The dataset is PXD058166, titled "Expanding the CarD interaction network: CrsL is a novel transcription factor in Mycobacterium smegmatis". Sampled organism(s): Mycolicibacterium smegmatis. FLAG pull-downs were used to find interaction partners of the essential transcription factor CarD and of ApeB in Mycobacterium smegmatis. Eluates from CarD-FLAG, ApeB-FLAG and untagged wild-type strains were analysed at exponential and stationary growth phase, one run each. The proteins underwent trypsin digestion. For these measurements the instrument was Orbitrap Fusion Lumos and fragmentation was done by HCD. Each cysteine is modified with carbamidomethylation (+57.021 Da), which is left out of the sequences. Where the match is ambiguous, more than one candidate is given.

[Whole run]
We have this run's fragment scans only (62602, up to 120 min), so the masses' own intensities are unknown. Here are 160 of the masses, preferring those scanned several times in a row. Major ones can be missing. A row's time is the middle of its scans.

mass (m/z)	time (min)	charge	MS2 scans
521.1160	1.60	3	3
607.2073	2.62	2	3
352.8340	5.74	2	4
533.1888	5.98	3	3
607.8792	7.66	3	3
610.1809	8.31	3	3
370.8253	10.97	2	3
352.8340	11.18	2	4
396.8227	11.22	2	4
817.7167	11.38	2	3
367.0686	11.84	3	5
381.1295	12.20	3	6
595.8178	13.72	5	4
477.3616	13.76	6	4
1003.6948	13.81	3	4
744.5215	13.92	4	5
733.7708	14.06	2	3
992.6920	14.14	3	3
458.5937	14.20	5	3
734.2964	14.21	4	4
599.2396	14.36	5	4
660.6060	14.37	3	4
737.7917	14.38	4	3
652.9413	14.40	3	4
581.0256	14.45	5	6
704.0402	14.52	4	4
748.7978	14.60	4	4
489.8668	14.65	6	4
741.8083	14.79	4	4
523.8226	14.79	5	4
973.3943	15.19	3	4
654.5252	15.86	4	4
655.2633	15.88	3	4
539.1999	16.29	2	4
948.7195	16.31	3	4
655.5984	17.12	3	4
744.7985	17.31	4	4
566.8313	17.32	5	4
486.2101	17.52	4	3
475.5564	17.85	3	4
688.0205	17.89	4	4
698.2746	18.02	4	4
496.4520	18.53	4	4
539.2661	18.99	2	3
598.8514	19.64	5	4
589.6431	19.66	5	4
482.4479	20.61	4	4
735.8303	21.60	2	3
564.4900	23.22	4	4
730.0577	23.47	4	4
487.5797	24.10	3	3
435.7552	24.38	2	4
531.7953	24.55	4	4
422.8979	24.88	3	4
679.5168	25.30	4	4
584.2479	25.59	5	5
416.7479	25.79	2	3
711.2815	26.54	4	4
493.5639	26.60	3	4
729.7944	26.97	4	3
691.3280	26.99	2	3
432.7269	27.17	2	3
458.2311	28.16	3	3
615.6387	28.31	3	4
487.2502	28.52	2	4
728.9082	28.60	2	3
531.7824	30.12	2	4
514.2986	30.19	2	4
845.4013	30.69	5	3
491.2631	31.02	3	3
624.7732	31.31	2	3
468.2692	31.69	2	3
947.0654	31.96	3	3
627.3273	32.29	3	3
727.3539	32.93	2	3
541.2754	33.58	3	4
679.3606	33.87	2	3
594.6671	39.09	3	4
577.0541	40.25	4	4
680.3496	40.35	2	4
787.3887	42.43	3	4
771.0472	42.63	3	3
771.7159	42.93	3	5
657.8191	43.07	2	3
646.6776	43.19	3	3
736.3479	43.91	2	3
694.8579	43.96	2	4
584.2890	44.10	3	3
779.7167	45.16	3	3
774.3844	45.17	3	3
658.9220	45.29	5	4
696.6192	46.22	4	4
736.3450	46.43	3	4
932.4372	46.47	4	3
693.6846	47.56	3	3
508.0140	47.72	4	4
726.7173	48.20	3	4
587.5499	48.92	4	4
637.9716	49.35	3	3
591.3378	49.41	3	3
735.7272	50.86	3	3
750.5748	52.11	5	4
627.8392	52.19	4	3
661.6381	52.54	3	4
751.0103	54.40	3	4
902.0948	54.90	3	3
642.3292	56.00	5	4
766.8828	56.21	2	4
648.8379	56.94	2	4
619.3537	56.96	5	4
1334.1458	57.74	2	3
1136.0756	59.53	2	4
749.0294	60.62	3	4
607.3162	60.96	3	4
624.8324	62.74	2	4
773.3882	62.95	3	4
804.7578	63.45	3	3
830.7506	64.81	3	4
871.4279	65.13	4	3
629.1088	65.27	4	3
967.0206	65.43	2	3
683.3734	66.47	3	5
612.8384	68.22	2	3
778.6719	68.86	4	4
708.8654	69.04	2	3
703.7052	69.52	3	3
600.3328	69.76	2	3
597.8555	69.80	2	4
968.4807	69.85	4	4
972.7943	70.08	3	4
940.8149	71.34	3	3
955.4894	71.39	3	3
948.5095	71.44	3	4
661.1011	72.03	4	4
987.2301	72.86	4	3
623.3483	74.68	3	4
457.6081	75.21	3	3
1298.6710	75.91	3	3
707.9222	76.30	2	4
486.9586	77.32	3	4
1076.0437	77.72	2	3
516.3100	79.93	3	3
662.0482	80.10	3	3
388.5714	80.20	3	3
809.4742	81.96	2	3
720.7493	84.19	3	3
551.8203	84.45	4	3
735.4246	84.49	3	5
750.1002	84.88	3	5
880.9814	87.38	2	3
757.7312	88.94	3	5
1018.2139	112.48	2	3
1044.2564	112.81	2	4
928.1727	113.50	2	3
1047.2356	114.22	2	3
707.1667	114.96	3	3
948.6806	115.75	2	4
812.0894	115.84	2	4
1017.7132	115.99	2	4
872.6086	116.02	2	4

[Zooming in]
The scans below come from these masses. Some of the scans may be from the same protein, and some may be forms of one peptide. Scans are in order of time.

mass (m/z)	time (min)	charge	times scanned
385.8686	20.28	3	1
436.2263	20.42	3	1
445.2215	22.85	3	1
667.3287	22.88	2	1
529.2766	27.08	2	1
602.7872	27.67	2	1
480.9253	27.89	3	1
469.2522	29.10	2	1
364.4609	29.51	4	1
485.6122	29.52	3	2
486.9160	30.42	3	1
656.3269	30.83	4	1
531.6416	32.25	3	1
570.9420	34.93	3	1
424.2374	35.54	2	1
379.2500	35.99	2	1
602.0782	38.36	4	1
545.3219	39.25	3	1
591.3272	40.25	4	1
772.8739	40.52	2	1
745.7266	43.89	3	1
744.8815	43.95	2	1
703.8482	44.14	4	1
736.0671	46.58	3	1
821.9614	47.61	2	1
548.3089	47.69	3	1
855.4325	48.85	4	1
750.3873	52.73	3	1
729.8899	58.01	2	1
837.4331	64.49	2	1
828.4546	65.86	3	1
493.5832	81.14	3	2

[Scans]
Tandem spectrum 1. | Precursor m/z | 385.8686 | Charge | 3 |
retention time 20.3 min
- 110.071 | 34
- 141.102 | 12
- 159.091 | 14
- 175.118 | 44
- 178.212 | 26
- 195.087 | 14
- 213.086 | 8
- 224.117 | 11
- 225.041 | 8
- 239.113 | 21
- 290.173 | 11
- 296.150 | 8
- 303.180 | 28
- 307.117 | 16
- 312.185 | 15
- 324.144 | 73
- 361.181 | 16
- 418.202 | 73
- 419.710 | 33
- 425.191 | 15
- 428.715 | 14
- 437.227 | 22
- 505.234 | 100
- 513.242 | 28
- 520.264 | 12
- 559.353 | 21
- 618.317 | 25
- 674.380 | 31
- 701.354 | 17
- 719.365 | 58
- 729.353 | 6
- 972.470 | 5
Leading candidate: LWHTLSGGER
Assignment confidence: 0.99
Could also be: n/a
Protein: ABC transporter, ATP-binding protein (MSMEG_4557, A0R0Z1)
Marked peaks: 110.071 (immonium H), 159.091 (immonium W), 175.118 (y1), 239.113 (internal-HT), 296.150 (internal-WH-CO), 324.144 (internal-WH), 361.181 (y3), 418.202 (y4), 419.710 (y8-H2O++), 425.191 (internal-WHT), 428.715 (y8++), 437.227 (b3), 505.234 (y5), 513.242 (y9-NH3++), 520.264 (b4-H2O), 618.317 (y6), 701.354 (y7-H2O), 719.365 (y7)

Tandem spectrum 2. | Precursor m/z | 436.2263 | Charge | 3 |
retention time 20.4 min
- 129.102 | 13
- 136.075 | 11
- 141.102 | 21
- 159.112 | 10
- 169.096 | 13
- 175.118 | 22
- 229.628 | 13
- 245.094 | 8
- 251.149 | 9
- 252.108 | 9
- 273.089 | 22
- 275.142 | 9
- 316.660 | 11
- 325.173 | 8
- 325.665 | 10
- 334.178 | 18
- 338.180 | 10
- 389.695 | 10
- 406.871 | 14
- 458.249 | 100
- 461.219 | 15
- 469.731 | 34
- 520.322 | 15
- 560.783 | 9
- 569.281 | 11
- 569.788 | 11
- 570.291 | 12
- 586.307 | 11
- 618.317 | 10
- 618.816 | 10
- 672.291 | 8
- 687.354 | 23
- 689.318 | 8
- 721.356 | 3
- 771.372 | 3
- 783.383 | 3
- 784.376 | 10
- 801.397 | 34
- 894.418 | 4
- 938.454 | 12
Leading candidate: APSLHNTQPWR
Assignment confidence: 0.99
Could also be: n/a
Protein: NAD(P)H nitroreductase acg (MSMEI_5108, I7G751)
Marked peaks: 141.102 (a2), 169.096 (b2), 175.118 (y1), 229.628 (y3++), 251.149 (internal-LH), 252.108 (internal-HN), 338.180 (internal-SLH), 458.249 (y3), 461.219 (y7-NH3++), 469.731 (y7++), 560.783 (y9-H2O++), 569.281 (y4-NH3), 569.788 (y9++), 570.291 (y9++ isotope), 586.307 (y4), 618.317 (y10++), 618.816 (y10++ isotope), 687.354 (y5), 721.356 (b7), 783.383 (y6-H2O), 784.376 (y6-NH3), 801.397 (y6), 938.454 (y7)

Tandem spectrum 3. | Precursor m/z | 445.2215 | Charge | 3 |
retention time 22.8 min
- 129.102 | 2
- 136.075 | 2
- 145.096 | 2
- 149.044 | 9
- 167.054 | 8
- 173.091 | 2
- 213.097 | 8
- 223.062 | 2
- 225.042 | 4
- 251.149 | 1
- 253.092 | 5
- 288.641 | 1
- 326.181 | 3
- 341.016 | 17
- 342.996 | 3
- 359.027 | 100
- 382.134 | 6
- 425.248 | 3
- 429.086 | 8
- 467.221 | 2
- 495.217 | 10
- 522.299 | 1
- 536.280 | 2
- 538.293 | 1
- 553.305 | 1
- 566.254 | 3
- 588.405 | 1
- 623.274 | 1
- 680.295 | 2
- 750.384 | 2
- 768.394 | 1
Leading candidate: HDELAGGTQVLHG
Assignment confidence: 0.99
Could also be: n/a
Protein: RDD domain containing protein (MSMEI_3171, I7GAU2)
Marked peaks: 213.097 (y2), 253.092 (b2), 326.181 (y3), 382.134 (b3), 425.248 (y4), 467.221 (a4), 495.217 (b4), 536.280 (y5-NH3), 553.305 (y5), 566.254 (b5), 623.274 (b6), 680.295 (b7), 750.384 (y8-H2O), 768.394 (y8)

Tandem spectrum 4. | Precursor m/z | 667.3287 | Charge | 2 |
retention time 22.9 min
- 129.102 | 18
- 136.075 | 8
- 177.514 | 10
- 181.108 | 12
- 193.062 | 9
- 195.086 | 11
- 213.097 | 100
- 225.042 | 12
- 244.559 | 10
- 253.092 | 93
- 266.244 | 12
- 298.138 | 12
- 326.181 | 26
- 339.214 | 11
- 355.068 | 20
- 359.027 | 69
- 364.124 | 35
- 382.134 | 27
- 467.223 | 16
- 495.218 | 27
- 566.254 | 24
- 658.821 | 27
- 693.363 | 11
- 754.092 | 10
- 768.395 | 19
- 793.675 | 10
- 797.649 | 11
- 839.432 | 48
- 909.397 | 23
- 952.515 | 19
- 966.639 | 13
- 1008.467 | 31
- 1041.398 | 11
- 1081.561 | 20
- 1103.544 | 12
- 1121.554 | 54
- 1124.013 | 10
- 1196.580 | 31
The same neutral mass as scan 3, in a different charge state and at about the same time. The peaks in common include scan 3's b2, b3, b4, b5, y2, y3 and y8.
Leading candidate: HDELAGGTQVLHG
Assignment confidence: 0.99
Could also be: n/a
Protein: RDD domain containing protein (MSMEI_3171, I7GAU2)
Marked peaks: 195.086 (y2-H2O), 213.097 (y2), 253.092 (b2), 326.181 (y3), 364.124 (b3-H2O), 382.134 (b3), 467.223 (a4), 495.218 (b4), 566.254 (b5), 693.363 (y7-H2O), 768.395 (y8), 839.432 (y9), 909.397 (b9), 952.515 (y10), 1008.467 (b10), 1081.561 (y11), 1103.544 (b11-H2O), 1121.554 (b11), 1196.580 (y12)

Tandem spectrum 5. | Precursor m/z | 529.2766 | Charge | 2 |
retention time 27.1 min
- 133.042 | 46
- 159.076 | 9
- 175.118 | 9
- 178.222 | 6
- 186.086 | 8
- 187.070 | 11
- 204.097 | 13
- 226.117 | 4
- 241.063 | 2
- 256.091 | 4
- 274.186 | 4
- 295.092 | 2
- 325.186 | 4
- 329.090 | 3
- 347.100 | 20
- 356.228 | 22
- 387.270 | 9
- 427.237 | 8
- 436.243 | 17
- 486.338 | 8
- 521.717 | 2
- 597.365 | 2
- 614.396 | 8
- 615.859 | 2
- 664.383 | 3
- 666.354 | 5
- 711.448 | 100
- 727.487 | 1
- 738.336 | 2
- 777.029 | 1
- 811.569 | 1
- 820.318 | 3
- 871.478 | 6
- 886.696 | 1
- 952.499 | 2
Leading candidate: DACPQVLVR
Assignment confidence: 0.99
Could also be: n/a
Protein: NAD(P)H nitroreductase acg (MSMEI_5108, I7G751)
Marked peaks: 133.042 (immonium C(cam)), 159.076 (a2), 175.118 (y1), 187.070 (b2), 226.117 (internal-PQ), 274.186 (y2), 325.186 (internal-PQV), 329.090 (b3-H2O), 347.100 (b3), 356.228 (y6++), 387.270 (y3), 436.243 (y7++), 486.338 (y4), 597.365 (y5-NH3), 614.396 (y5), 711.448 (y6), 871.478 (y7)

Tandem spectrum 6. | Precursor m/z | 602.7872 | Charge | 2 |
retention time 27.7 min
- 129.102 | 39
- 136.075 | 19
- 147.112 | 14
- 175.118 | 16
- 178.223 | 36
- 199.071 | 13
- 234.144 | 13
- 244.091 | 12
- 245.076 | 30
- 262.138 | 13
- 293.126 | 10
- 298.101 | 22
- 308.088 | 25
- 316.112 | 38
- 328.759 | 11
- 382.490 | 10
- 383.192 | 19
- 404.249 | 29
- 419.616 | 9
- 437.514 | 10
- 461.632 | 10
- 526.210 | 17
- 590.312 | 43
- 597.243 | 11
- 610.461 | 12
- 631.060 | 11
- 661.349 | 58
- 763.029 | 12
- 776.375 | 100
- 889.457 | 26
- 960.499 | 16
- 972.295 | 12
Leading candidate: EDALDAGEGLSK
Assignment confidence: 0.99
Could also be: n/a
Protein: NAD(P)H nitroreductase acg (MSMEI_5108, I7G751)
Marked peaks: 129.102 (y1-H2O), 147.112 (y1), 234.144 (y2), 244.091 (internal-DAG), 245.076 (b2), 298.101 (b3-H2O), 316.112 (b3), 404.249 (y4), 526.210 (b5-H2O), 590.312 (y6), 597.243 (b6-H2O), 661.349 (y7), 776.375 (y8), 889.457 (y9), 960.499 (y10)

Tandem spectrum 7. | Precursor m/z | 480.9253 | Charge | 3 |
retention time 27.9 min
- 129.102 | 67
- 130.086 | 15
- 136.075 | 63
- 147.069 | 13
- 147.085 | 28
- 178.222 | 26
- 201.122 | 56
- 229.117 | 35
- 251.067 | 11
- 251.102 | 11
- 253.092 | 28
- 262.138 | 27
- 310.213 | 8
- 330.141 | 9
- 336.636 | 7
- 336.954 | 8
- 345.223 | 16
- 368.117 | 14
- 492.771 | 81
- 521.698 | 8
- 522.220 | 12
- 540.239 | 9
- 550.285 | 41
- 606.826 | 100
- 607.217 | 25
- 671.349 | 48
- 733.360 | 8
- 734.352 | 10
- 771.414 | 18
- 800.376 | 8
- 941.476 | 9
Leading candidate: VELDGRPVTAMPR
Assignment confidence: 0.90
Could also be: n/a
Protein: ABC transporter, ATP-binding protein (MSMEG_4557, A0R0Z1)
Marked peaks: 201.122 (a2), 229.117 (b2), 492.771 (y9++), 550.285 (y10++), 606.826 (y11++), 671.349 (y12++), 771.414 (y7)

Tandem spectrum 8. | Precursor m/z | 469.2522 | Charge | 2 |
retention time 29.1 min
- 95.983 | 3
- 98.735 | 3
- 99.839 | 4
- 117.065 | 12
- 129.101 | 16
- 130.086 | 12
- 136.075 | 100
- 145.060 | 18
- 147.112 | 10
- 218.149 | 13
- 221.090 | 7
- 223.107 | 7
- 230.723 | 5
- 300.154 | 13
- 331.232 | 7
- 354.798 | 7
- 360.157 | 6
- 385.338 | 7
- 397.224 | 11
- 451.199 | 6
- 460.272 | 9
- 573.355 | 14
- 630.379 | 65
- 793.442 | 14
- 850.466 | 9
Leading candidate: SGYGLEIAK
Assignment confidence: 0.99
Could also be: n/a
Protein: Thiamine pyrophosphate enzyme-like TPP-binding protein (MSMEI_4527, I7GCM1)
Marked peaks: 117.065 (a2), 129.101 (y1-H2O), 130.086 (y1-NH3), 136.075 (immonium Y), 145.060 (b2), 147.112 (y1), 218.149 (y2), 221.090 (internal-GY), 300.154 (internal-GLE), 331.232 (y3), 397.224 (y7++), 460.272 (y4), 573.355 (y5), 630.379 (y6), 793.442 (y7), 850.466 (y8)

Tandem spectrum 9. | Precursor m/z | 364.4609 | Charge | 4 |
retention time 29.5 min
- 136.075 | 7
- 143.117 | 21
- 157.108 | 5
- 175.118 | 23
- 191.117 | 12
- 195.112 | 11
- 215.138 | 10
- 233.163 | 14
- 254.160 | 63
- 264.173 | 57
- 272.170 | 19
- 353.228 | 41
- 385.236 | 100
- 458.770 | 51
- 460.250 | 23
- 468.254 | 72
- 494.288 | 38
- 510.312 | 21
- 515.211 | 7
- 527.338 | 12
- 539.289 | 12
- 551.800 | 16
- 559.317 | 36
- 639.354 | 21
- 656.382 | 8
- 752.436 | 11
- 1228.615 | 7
Leading candidate: RPVDAFLEVRPR
Assignment confidence: 0.99
Could also be: n/a
Protein: NAD(P)H nitroreductase acg (MSMEI_5108, I7G751)
Marked peaks: 157.108 (y1-H2O), 175.118 (y1), 254.160 (b2), 264.173 (y4++), 272.170 (y2), 353.228 (b3), 385.236 (y6++), 458.770 (y7++), 468.254 (b4), 494.288 (y8++), 510.312 (y4-NH3), 527.338 (y4), 539.289 (b5), 551.800 (y9++), 639.354 (y5-NH3), 656.382 (y5), 752.436 (y6-NH3)

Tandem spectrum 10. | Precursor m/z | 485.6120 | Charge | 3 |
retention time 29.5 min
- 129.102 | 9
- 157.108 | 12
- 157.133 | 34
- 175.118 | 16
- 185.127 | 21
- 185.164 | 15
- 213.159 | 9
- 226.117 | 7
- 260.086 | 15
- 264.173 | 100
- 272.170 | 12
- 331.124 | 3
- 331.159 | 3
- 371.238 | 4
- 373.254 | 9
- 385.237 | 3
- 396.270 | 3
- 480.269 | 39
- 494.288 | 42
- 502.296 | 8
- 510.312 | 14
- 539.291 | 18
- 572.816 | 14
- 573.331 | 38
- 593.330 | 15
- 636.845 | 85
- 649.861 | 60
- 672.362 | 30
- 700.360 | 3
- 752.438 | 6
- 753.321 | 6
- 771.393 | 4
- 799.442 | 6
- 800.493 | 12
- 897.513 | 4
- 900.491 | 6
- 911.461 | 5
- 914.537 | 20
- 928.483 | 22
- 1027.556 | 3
The same neutral mass as scan 9, at another charge and at about the same time. Shared peaks include scan 9's b5, y1, y2, y4++, y6++ and y8++.
Leading candidate: RPVDAFLEVRPR
Assignment confidence: 0.99
Could also be: n/a
Protein: NAD(P)H nitroreductase acg (MSMEI_5108, I7G751)
Marked peaks: 157.108 (y1-H2O), 175.118 (y1), 226.117 (b4-NH3++), 264.173 (y4++), 272.170 (y2), 385.237 (y6++), 494.288 (y8++), 510.312 (y4-NH3), 539.291 (b5), 649.861 (y11++), 752.438 (y6-NH3), 799.442 (b7), 900.491 (a8), 911.461 (b8-NH3), 928.483 (b8), 1027.556 (b9)
Another precursor seems to contribute: LASGDVNKVAEVVR [z=3] - 185.127 (b2), 373.254 (y3), 502.296 (y4), 573.331 (y5), 800.493 (y7), 914.537 (y8)

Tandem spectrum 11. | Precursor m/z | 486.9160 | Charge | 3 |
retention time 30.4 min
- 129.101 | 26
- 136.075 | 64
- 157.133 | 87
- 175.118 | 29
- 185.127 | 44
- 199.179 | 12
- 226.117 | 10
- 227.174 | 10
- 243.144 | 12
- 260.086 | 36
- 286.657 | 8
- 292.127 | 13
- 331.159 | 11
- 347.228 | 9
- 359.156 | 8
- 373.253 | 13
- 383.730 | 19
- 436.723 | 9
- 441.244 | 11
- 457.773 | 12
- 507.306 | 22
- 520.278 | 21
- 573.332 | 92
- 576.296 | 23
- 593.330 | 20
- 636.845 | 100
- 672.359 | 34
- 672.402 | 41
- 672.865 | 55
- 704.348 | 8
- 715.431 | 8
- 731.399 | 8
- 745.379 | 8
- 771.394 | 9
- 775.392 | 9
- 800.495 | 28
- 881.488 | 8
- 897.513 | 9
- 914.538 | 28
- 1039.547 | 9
Leading candidate: GAYQSADVHELLR
Assignment confidence: 0.90
Could also be: n/a
Protein: histidine kinase (MSMEG_1515, A0QSK9)
Marked peaks: 136.075 (immonium Y), 175.118 (y1), 292.127 (b3), 383.730 (y6++), 441.244 (y7++), 520.278 (y9++), 881.488 (y7), 1039.547 (y9)
Another precursor seems to contribute: LASGDVNKVAEVVR [z=3] - 185.127 (b2), 373.253 (y3), 573.332 (y5), 672.402 (y6), 800.495 (y7), 914.538 (y8)

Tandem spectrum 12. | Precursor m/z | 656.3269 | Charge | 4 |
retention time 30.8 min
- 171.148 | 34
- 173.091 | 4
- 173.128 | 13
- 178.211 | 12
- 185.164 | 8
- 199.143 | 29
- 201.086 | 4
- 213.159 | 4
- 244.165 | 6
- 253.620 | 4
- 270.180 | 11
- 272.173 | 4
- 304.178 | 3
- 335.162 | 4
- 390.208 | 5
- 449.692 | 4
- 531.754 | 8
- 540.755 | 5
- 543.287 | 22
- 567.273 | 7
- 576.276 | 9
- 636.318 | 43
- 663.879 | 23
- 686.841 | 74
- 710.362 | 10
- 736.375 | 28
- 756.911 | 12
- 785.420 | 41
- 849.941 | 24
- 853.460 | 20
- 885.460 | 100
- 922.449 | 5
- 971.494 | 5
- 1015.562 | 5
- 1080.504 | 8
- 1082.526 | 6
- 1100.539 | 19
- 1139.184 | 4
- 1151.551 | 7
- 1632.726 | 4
Leading candidate: TVAVHMAPDTGAVTGEPEVVRDNTR
Assignment confidence: 0.90
Could also be: n/a
Protein: Lipoprotein lppZ (lppZ, I7G807)
Marked peaks: 173.128 (a2), 244.165 (a3), 270.180 (internal-VAV), 390.208 (y3), 531.754 (b11-H2O++), 540.755 (b11++), 543.287 (y9++), 567.273 (b12-H2O++), 576.276 (b12++), 636.318 (y11++), 686.841 (y12++), 710.362 (b7), 736.375 (y13++), 922.449 (b9), 971.494 (y8-NH3), 1080.504 (b11), 1151.551 (b12)

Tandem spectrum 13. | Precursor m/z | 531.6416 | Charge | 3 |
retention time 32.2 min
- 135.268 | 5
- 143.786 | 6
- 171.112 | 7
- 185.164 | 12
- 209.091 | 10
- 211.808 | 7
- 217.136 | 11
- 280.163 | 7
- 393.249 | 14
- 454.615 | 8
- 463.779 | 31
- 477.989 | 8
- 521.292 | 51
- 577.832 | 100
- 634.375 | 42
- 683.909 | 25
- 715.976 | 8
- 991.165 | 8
Leading candidate: EPVIIDRPIQTVGR
Assignment confidence: 0.90
Could also be: n/a
Protein: Small ribosomal subunit protein uS9 (rpsI, A0QSP9)
Marked peaks: 209.091 (b2-H2O), 463.779 (y8++), 521.292 (y9++), 577.832 (y10++), 634.375 (y11++), 683.909 (y12++)

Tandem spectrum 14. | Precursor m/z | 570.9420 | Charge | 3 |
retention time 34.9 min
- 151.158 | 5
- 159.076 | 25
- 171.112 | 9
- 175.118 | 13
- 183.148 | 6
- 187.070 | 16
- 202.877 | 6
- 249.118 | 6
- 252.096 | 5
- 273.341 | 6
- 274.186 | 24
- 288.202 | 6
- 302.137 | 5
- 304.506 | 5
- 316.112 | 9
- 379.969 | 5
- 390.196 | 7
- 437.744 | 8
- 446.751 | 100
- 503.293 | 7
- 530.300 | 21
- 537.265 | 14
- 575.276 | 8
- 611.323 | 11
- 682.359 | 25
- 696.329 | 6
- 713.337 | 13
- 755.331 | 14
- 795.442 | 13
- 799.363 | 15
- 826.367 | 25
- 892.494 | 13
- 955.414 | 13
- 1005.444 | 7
Leading candidate: LGDGPVHMDTLGEDVR
Assignment confidence: 0.90
Could also be: n/a
Protein: NAD(P)H nitroreductase acg (MSMEI_5108, I7G751)
Marked peaks: 171.112 (b2), 175.118 (y1), 274.186 (y2), 575.276 (y5), 713.337 (y13++), 799.363 (y15++), 1005.444 (b10-H2O)

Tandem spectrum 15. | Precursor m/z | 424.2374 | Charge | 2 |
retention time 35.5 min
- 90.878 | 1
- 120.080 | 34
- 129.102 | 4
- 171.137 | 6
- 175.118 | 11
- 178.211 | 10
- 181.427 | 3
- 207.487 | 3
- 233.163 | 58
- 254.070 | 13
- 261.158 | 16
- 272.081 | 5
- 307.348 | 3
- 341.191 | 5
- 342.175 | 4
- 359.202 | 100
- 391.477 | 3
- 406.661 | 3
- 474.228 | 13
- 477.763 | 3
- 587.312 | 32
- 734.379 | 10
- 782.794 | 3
Leading candidate: LFLDPSR
Assignment confidence: 0.95
Could also be: n/a
Protein: NAD(P)H nitroreductase acg (MSMEI_5108, I7G751)
Marked peaks: 120.080 (immonium F), 175.118 (y1), 233.163 (a2), 261.158 (b2), 341.191 (y3-H2O), 342.175 (y3-NH3), 359.202 (y3), 474.228 (y4), 587.312 (y5), 734.379 (y6)

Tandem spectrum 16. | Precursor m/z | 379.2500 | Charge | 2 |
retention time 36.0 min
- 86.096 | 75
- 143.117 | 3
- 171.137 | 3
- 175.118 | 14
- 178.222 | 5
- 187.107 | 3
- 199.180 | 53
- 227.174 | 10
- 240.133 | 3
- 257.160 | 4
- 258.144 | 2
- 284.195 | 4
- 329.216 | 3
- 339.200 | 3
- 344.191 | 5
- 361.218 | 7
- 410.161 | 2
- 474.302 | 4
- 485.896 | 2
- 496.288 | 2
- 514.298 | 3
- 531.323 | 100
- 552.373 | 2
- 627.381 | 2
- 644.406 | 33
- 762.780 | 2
Leading candidate: ILGLSVR
Assignment confidence: 0.95
Could also be: n/a
Protein: RDD domain containing protein (MSMEI_3171, I7GAU2)
Marked peaks: 86.096 (immonium L/I), 175.118 (y1), 187.107 (internal-SV), 199.180 (a2), 227.174 (b2), 240.133 (internal-GLS-H2O), 257.160 (y2-NH3), 258.144 (internal-GLS), 284.195 (b3), 344.191 (y3-NH3), 361.218 (y3), 474.302 (y4), 514.298 (y5-NH3), 531.323 (y5), 627.381 (y6-NH3), 644.406 (y6)

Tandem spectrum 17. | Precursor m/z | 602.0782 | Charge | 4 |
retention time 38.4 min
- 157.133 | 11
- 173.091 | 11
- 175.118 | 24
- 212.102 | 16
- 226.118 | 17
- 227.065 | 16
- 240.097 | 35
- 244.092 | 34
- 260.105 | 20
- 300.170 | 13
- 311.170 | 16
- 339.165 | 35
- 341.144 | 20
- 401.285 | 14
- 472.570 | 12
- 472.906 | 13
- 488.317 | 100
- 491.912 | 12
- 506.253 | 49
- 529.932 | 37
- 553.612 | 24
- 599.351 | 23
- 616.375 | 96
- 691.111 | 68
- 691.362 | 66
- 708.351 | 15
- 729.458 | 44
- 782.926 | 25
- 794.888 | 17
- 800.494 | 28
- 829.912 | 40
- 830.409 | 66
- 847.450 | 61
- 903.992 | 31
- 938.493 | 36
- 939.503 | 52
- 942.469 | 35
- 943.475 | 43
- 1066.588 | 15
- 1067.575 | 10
Leading candidate: QQVATAIESRPHDTAALQSLLR
Assignment confidence: 0.90
Could also be: n/a
Protein: Thiamine pyrophosphate enzyme-like TPP-binding protein (MSMEI_4527, I7GCM1)
Marked peaks: 173.091 (internal-AT), 175.118 (y1), 240.097 (b2-NH3), 339.165 (b3-NH3), 401.285 (y3), 488.317 (y4), 599.351 (y5-NH3), 616.375 (y5), 708.351 (b13-H2O++), 729.458 (y6), 782.926 (y14++), 794.888 (b15-NH3++), 800.494 (y7), 829.912 (b16-H2O++), 830.409 (b16-NH3++), 847.450 (y15++), 903.992 (y16++), 939.503 (y17++)

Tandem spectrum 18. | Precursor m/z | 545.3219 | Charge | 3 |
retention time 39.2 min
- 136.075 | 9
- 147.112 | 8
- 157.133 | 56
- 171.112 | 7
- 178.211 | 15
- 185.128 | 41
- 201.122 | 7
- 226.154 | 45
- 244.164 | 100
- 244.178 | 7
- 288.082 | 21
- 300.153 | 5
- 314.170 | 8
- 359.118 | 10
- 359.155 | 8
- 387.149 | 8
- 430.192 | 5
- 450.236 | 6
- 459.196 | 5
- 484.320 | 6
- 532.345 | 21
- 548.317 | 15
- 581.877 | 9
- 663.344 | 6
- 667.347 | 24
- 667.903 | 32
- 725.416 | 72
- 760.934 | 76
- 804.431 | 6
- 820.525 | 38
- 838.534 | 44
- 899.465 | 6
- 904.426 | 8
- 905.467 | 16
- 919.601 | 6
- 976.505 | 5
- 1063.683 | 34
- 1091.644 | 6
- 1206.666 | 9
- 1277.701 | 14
Leading candidate: IADGDVPKPILTGIPK
Assignment confidence: 0.99
Could also be: n/a
Protein: Lipoprotein lppZ (lppZ, I7G807)
Marked peaks: 147.112 (y1), 157.133 (a2), 171.112 (internal-GI), 185.128 (b2), 226.154 (y2-H2O), 244.164 (y2), 288.082 (internal-DGD), 300.153 (b3), 359.118 (internal-ADGD), 387.149 (internal-DGDV), 532.345 (y10++), 581.877 (y11++), 667.903 (y13++), 725.416 (y14++), 760.934 (y15++), 820.525 (y8-H2O), 838.534 (y8), 1063.683 (y10), 1277.701 (b13)

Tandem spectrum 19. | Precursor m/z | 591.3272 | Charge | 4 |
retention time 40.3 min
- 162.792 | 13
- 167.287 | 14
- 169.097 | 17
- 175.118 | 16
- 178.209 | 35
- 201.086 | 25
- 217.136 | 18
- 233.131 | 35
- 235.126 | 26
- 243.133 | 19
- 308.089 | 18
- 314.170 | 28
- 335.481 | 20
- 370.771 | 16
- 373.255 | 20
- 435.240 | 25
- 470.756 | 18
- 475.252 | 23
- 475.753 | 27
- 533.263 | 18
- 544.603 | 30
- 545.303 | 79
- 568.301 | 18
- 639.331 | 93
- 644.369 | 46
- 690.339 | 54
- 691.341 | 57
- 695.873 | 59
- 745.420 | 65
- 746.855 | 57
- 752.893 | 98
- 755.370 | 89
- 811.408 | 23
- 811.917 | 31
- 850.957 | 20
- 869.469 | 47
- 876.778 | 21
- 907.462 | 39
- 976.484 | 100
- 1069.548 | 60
Leading candidate: RVALVGQHAETDLNITVGDVVR
Assignment confidence: 0.90
Could also be: n/a
Protein: ABC transporter, ATP-binding protein (MSMEG_4557, A0R0Z1)
Marked peaks: 175.118 (y1), 314.170 (internal-DVV), 373.255 (y3), 545.303 (y5), 639.331 (b12++), 644.369 (y6), 695.873 (b13++), 745.420 (y7), 752.893 (b14++), 811.408 (y15-NH3++), 850.957 (b16-H2O++)

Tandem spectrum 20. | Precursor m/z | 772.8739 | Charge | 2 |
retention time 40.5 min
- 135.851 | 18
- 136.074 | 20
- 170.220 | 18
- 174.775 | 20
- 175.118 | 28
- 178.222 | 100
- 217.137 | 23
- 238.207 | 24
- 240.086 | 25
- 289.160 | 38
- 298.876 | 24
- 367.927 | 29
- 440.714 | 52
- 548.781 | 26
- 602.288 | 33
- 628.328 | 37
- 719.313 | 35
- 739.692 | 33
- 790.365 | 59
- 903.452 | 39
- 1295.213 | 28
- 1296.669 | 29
Leading candidate: LMYAYISTPTDNR
Assignment confidence: 0.90
Could also be: n/a
Protein: Lipoprotein lppZ (lppZ, I7G807)
Marked peaks: 136.074 (immonium Y), 175.118 (y1), 217.137 (a2), 289.160 (y2), 602.288 (y5), 790.365 (y7), 903.452 (y8)

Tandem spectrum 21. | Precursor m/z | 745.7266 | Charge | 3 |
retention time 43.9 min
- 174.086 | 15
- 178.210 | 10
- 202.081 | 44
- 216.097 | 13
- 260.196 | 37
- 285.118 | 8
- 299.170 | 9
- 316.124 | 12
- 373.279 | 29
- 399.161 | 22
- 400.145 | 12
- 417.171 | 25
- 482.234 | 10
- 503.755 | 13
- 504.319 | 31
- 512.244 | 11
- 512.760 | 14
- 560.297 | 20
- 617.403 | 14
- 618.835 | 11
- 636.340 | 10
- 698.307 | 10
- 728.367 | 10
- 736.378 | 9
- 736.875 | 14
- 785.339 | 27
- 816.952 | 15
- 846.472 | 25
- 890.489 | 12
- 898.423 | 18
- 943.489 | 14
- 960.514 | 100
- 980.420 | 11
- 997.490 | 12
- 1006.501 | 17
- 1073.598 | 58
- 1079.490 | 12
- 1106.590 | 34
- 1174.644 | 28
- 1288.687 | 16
Leading candidate: RPALNNDAATIVVLSTDGYSR picked at isotope +2
Assignment confidence: 0.90
Could also be: n/a
Protein: NAD(P)H nitroreductase acg (MSMEI_5108, I7G751)
Marked peaks: 482.234 (y4), 503.755 (b10-H2O++), 512.760 (b10++), 560.297 (b11-H2O++), 618.835 (b12++), 698.307 (y6), 785.339 (y7), 898.423 (y8), 997.490 (y9), 1006.501 (b10-H2O)

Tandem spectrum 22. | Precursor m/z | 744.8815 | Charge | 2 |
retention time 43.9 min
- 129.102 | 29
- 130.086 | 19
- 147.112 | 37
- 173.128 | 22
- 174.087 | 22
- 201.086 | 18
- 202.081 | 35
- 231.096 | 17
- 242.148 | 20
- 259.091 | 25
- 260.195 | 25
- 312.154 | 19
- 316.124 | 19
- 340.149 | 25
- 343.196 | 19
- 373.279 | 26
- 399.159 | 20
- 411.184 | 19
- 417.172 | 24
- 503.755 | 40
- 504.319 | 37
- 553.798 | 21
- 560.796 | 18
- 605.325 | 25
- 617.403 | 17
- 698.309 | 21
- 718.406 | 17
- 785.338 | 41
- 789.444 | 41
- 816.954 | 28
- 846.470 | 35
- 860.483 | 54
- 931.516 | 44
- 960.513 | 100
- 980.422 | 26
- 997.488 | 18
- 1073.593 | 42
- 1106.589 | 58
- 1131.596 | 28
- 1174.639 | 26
Leading candidate: EEVAEAAALTESLR
Assignment confidence: 0.99
Could also be: n/a
Protein: NAD(P)H nitroreductase acg (MSMEI_5108, I7G751)
Marked peaks: 231.096 (a2), 259.091 (b2), 340.149 (b3-H2O), 411.184 (b4-H2O), 605.325 (y5), 718.406 (y6), 789.444 (y7), 860.483 (y8), 931.516 (y9), 1131.596 (y11)

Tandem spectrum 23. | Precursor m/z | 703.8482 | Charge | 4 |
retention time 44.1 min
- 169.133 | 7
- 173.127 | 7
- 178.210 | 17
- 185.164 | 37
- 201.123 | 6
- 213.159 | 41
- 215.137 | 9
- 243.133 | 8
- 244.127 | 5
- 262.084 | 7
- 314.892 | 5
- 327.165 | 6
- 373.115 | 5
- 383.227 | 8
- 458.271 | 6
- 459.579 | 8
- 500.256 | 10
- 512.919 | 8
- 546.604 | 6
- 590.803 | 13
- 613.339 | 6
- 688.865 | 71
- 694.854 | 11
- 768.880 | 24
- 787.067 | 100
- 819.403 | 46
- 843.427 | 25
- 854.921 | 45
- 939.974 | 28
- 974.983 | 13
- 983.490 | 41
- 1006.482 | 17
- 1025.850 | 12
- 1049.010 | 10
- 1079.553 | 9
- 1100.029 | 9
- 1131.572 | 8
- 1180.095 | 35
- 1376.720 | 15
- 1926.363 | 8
Leading candidate: VLLECTMSGLATCPVTHVTELHTSR
Assignment confidence: 0.99
Could also be: n/a
Protein: NAD(P)H nitroreductase acg (MSMEI_5108, I7G751)
Marked peaks: 173.127 (internal-VT-CO), 185.164 (a2), 201.123 (internal-VT), 213.159 (b2), 215.137 (internal-LE-CO), 243.133 (internal-LE), 262.084 (internal-CT), 459.579 (y12+++), 500.256 (y4), 512.919 (y13+++), 546.604 (y14+++), 590.803 (y10++), 613.339 (y5), 688.865 (y12++), 768.880 (y13++), 819.403 (y14++), 843.427 (y7), 854.921 (y15++), 939.974 (y17++), 974.983 (y18-NH3++), 983.490 (y18++), 1049.010 (y19++), 1079.553 (y9), 1376.720 (y12)

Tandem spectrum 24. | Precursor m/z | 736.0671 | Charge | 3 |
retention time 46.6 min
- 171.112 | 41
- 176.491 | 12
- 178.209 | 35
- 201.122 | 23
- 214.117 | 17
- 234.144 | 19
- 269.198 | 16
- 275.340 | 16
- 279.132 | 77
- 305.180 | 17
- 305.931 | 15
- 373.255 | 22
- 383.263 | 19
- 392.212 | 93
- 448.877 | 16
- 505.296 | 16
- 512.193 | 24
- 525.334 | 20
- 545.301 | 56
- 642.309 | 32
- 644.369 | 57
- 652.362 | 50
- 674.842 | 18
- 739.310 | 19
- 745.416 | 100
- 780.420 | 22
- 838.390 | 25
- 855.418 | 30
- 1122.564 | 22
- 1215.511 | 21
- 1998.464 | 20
Against scan 19, the neutral mass is about 156.10 Da lighter. The peaks in common include scan 19's y3, y5, y6 and y7. Shifted by that mass, divided by the ion's charge: that scan's b14++ to 674.842 (b13++ here).
Leading candidate: VALVGQHAETDLNITVGDVVR
Assignment confidence: 0.90
Could also be: n/a
Protein: ABC transporter, ATP-binding protein (MSMEG_4557, A0R0Z1)
Marked peaks: 171.112 (b2), 373.255 (y3), 383.263 (b4), 545.301 (y5), 644.369 (y6), 674.842 (b13++), 745.416 (y7)

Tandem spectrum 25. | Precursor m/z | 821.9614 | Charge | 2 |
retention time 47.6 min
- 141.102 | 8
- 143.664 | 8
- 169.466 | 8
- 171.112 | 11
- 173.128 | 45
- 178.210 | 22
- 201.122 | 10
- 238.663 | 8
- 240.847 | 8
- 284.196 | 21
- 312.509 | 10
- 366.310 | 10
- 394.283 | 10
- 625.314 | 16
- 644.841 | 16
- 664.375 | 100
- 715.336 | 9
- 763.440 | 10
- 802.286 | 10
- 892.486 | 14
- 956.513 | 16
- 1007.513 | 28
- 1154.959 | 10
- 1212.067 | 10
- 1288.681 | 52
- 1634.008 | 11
Leading candidate: IGLAPALDEVPPPTPR
Assignment confidence: 0.90
Could also be: n/a
Protein: NAD(P)H nitroreductase acg (MSMEI_5108, I7G751)
Marked peaks: 171.112 (b2), 284.196 (b3), 625.314 (internal-PALDEV), 644.841 (y12++), 664.375 (y6), 763.440 (y7), 892.486 (y8), 1007.513 (y9), 1288.681 (y12)

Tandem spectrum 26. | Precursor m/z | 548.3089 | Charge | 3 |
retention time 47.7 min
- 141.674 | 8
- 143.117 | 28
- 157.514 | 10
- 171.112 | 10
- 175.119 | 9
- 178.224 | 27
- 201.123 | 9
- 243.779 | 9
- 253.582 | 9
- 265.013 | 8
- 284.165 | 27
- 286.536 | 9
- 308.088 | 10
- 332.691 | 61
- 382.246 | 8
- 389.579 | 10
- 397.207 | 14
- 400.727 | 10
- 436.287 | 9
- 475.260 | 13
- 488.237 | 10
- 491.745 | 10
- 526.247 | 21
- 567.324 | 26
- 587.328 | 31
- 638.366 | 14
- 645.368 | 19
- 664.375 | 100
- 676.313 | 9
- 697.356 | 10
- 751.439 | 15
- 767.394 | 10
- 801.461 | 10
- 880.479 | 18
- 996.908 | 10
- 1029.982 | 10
Leading candidate: IGLAPALDEVPPPTPR
Assignment confidence: 0.90
Could also be: n/a
Protein: NAD(P)H nitroreductase acg (MSMEI_5108, I7G751)
Marked peaks: 143.117 (a2), 171.112 (b2), 175.119 (y1), 284.165 (y5++), 332.691 (y6++), 397.207 (internal-PALD), 526.247 (internal-PALDE), 567.324 (y5), 664.375 (y6), 751.439 (b8), 880.479 (b9)

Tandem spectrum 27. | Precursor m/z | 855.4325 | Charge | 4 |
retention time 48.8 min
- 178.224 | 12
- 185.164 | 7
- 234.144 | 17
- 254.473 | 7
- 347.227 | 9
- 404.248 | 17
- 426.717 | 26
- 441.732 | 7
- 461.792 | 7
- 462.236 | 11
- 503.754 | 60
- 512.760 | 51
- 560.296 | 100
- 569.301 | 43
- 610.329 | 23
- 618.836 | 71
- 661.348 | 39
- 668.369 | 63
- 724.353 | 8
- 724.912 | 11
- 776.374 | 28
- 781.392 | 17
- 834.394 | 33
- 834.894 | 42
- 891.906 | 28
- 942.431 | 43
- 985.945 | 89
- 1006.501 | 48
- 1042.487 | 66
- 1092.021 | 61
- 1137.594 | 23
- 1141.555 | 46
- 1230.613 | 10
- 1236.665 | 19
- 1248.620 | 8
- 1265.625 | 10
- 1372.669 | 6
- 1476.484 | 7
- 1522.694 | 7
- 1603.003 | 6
Against scan 6, the neutral mass is about 2214.14 Da heavier. The peaks in common include scan 6's y2, y4, y7 and y8.
Leading candidate: RPALNNDAATIVVLSTDGYSREDALDAGEGLSK
Assignment confidence: 0.98
Could also be: n/a
Protein: NAD(P)H nitroreductase acg (MSMEI_5108, I7G751)
Marked peaks: 234.144 (y2), 347.227 (y3), 404.248 (y4), 426.717 (b8++), 462.236 (b9++), 503.754 (b10-H2O++), 512.760 (b10++), 560.296 (b11-H2O++), 569.301 (b11++), 618.836 (b12++), 661.348 (y7), 668.369 (b13++), 724.353 (y14++), 724.912 (b14++), 776.374 (y8), 781.392 (b7), 834.394 (y16++), 834.894 (y16++ isotope), 891.906 (y17++), 942.431 (y18++), 985.945 (y19++), 1006.501 (b10-H2O), 1042.487 (y20++), 1092.021 (y21++), 1137.594 (b11), 1141.555 (y22++), 1236.665 (b12), 1248.620 (y24++), 1265.625 (b24++)

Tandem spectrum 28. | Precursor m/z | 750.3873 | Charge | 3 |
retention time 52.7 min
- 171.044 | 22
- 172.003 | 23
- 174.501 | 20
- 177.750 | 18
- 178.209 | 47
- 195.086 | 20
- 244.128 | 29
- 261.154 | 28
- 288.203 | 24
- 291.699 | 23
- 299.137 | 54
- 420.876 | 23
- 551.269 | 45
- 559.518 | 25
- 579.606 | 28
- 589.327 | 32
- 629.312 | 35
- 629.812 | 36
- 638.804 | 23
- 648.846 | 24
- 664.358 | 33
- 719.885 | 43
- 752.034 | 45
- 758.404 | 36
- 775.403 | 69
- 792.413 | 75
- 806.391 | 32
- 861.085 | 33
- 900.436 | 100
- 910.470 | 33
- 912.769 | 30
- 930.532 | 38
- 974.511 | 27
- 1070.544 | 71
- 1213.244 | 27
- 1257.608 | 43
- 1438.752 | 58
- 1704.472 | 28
Leading candidate: GHVWALQLSPDGNVWGATVNK
Assignment confidence: 0.90
Could also be: n/a
Protein: Lipoprotein lppZ (lppZ, I7G807)
Marked peaks: 195.086 (b2), 244.128 (y2-NH3), 261.154 (y2), 551.269 (b5), 589.327 (y6), 629.312 (y12++), 629.812 (y12++ isotope), 664.358 (b6), 775.403 (y7), 792.413 (b7), 974.511 (b9-H2O), 1257.608 (y12)

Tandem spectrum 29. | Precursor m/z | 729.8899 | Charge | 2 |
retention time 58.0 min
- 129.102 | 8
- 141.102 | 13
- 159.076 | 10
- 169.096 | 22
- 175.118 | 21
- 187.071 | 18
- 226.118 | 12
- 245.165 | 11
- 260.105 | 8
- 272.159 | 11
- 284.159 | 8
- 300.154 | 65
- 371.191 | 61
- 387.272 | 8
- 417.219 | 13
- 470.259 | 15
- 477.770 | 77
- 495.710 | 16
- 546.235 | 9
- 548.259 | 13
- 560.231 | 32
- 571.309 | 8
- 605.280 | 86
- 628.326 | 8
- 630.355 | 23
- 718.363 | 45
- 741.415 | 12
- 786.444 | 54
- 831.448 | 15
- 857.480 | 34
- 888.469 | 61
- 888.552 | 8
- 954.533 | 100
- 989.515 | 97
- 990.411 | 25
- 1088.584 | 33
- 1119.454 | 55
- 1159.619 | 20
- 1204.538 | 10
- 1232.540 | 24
Leading candidate: DALAVTGLLGMQNR
Assignment confidence: 0.99
Could also be: n/a
Protein: ABC transporter, ATP-binding protein (MSMEG_4557, A0R0Z1)
Marked peaks: 159.076 (a2), 175.118 (y1), 187.071 (b2), 260.105 (internal-MQ), 272.159 (a3), 300.154 (b3), 371.191 (b4), 417.219 (y3), 470.259 (b5), 548.259 (y4), 571.309 (b6), 605.280 (y5), 628.326 (b7), 718.363 (y6), 741.415 (b8), 831.448 (y7), 888.469 (y8), 989.515 (y9), 1088.584 (y10), 1159.619 (y11)

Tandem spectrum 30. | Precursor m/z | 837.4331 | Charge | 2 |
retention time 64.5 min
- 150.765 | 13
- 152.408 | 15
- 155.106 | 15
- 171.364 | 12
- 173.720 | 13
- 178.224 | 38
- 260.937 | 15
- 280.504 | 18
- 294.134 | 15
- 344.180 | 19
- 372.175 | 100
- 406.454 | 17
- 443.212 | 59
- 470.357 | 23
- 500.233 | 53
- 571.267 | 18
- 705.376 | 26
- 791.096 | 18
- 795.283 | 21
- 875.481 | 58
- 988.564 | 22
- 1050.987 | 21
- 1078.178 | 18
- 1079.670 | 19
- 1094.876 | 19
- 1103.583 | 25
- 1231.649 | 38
Leading candidate: (ac)-TDLAGADLGLTDAGLTK
Assignment confidence: 0.90
Could also be: n/a
Protein: Thiamine pyrophosphate enzyme-like TPP-binding protein (MSMEI_4527, I7GCM1)
Marked peaks: 344.180 (a3), 372.175 (b3), 443.212 (b4), 500.233 (b5), 571.267 (b6), 705.376 (y7), 875.481 (y9), 988.564 (y10), 1103.583 (y11), 1231.649 (y13)

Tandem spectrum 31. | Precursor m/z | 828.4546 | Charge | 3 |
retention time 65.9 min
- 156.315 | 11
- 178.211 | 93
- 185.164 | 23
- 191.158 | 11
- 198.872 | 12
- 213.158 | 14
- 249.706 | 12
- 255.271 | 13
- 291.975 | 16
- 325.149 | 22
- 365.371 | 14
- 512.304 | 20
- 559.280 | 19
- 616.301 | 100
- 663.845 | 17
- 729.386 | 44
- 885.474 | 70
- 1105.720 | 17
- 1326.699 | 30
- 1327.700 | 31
Leading candidate: LVLADVTVAFQPGSTVGVLGPNGSGK
Assignment confidence: 0.90
Could also be: n/a
Protein: ABC transporter, ATP-binding protein (MSMEG_4557, A0R0Z1)
Marked peaks: 185.164 (a2), 213.158 (b2), 512.304 (b5), 559.280 (y6), 616.301 (y7), 663.845 (y15++), 729.386 (y8), 885.474 (y10), 1326.699 (y15), 1327.700 (y15 isotope)

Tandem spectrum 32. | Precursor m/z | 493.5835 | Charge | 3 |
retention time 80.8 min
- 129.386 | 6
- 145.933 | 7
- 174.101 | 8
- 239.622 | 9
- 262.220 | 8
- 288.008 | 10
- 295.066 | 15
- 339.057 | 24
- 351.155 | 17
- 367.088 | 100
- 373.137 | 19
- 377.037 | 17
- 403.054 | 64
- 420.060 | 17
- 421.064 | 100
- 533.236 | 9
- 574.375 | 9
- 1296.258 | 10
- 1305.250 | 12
Leading candidate: unknown

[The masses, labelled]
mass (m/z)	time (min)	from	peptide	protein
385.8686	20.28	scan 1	LWHTLSGGER	ABC transporter, ATP-binding protein (A0R0Z1)
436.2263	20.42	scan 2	APSLHNTQPWR	NAD(P)H nitroreductase acg (I7G751)
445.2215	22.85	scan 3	HDELAGGTQVLHG	RDD domain containing protein (I7GAU2)
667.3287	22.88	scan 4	HDELAGGTQVLHG	RDD domain containing protein (I7GAU2)
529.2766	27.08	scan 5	DACPQVLVR	NAD(P)H nitroreductase acg (I7G751)
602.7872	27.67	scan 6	EDALDAGEGLSK	NAD(P)H nitroreductase acg (I7G751)
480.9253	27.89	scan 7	VELDGRPVTAMPR	ABC transporter, ATP-binding protein (A0R0Z1)
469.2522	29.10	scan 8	SGYGLEIAK	Thiamine pyrophosphate enzyme-like TPP-binding protein (I7GCM1)
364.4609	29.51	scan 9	RPVDAFLEVRPR	NAD(P)H nitroreductase acg (I7G751)
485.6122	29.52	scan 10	RPVDAFLEVRPR	NAD(P)H nitroreductase acg (I7G751)
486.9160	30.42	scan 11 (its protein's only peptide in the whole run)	GAYQSADVHELLR	histidine kinase (A0QSK9) (rests on one peptide)
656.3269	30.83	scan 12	TVAVHMAPDTGAVTGEPEVVRDNTR	lppZ
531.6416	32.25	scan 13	EPVIIDRPIQTVGR	rpsI
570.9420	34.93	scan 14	LGDGPVHMDTLGEDVR	NAD(P)H nitroreductase acg (I7G751)
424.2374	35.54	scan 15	LFLDPSR	NAD(P)H nitroreductase acg (I7G751)
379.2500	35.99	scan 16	ILGLSVR	RDD domain containing protein (I7GAU2)
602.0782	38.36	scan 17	QQVATAIESRPHDTAALQSLLR	Thiamine pyrophosphate enzyme-like TPP-binding protein (I7GCM1)
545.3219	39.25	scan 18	IADGDVPKPILTGIPK	lppZ
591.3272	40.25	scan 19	RVALVGQHAETDLNITVGDVVR	ABC transporter, ATP-binding protein (A0R0Z1)
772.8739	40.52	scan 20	LMYAYISTPTDNR	lppZ
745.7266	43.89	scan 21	RPALNNDAATIVVLSTDGYSR picked at isotope +2	NAD(P)H nitroreductase acg (I7G751)
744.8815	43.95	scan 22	EEVAEAAALTESLR	NAD(P)H nitroreductase acg (I7G751)
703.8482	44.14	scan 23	VLLECTMSGLATCPVTHVTELHTSR	NAD(P)H nitroreductase acg (I7G751)
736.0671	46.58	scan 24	VALVGQHAETDLNITVGDVVR	ABC transporter, ATP-binding protein (A0R0Z1)
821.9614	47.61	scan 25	IGLAPALDEVPPPTPR	NAD(P)H nitroreductase acg (I7G751)
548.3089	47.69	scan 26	IGLAPALDEVPPPTPR	NAD(P)H nitroreductase acg (I7G751)
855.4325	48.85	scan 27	RPALNNDAATIVVLSTDGYSREDALDAGEGLSK	NAD(P)H nitroreductase acg (I7G751)
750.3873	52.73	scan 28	GHVWALQLSPDGNVWGATVNK	lppZ
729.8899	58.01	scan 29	DALAVTGLLGMQNR	ABC transporter, ATP-binding protein (A0R0Z1)
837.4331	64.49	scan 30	(ac)-TDLAGADLGLTDAGLTK	Thiamine pyrophosphate enzyme-like TPP-binding protein (I7GCM1)
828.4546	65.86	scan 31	LVLADVTVAFQPGSTVGVLGPNGSGK	ABC transporter, ATP-binding protein (A0R0Z1)
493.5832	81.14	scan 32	unknown	-

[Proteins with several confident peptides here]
- Scans 1, 7, 19, 24, 29 and 31: 6 peptides of ABC transporter, ATP-binding protein (MSMEG_4557, A0R0Z1). These scans cover residues 16-41, 59-71, 77-98 and 120-143 of its 257 residues.
- Scans 2, 5, 6, 9, 10, 14, 15, 21, 22, 23, 25, 26 and 27: 11 peptides of NAD(P)H nitroreductase acg (MSMEI_5108, I7G751). These scans cover residues 21-31, 41-47, 144-173, 225-282 and 292-328 of its 329 residues.
- Scans 3, 4 and 16: 2 peptides of RDD domain containing protein (MSMEI_3171, I7GAU2). These scans cover residues 90-96 and 149-161 of its 161 residues.
- Scans 8, 17 and 30: 3 peptides of Thiamine pyrophosphate enzyme-like TPP-binding protein (MSMEI_4527, I7GCM1). These scans cover residues 2-18, 268-276 and 331-352 of its 360 residues.
- Scans 12, 18, 20 and 28: 4 peptides of Lipoprotein lppZ (lppZ, I7G807). These scans cover residues 138-150, 154-169 and 298-343 of its 373 residues.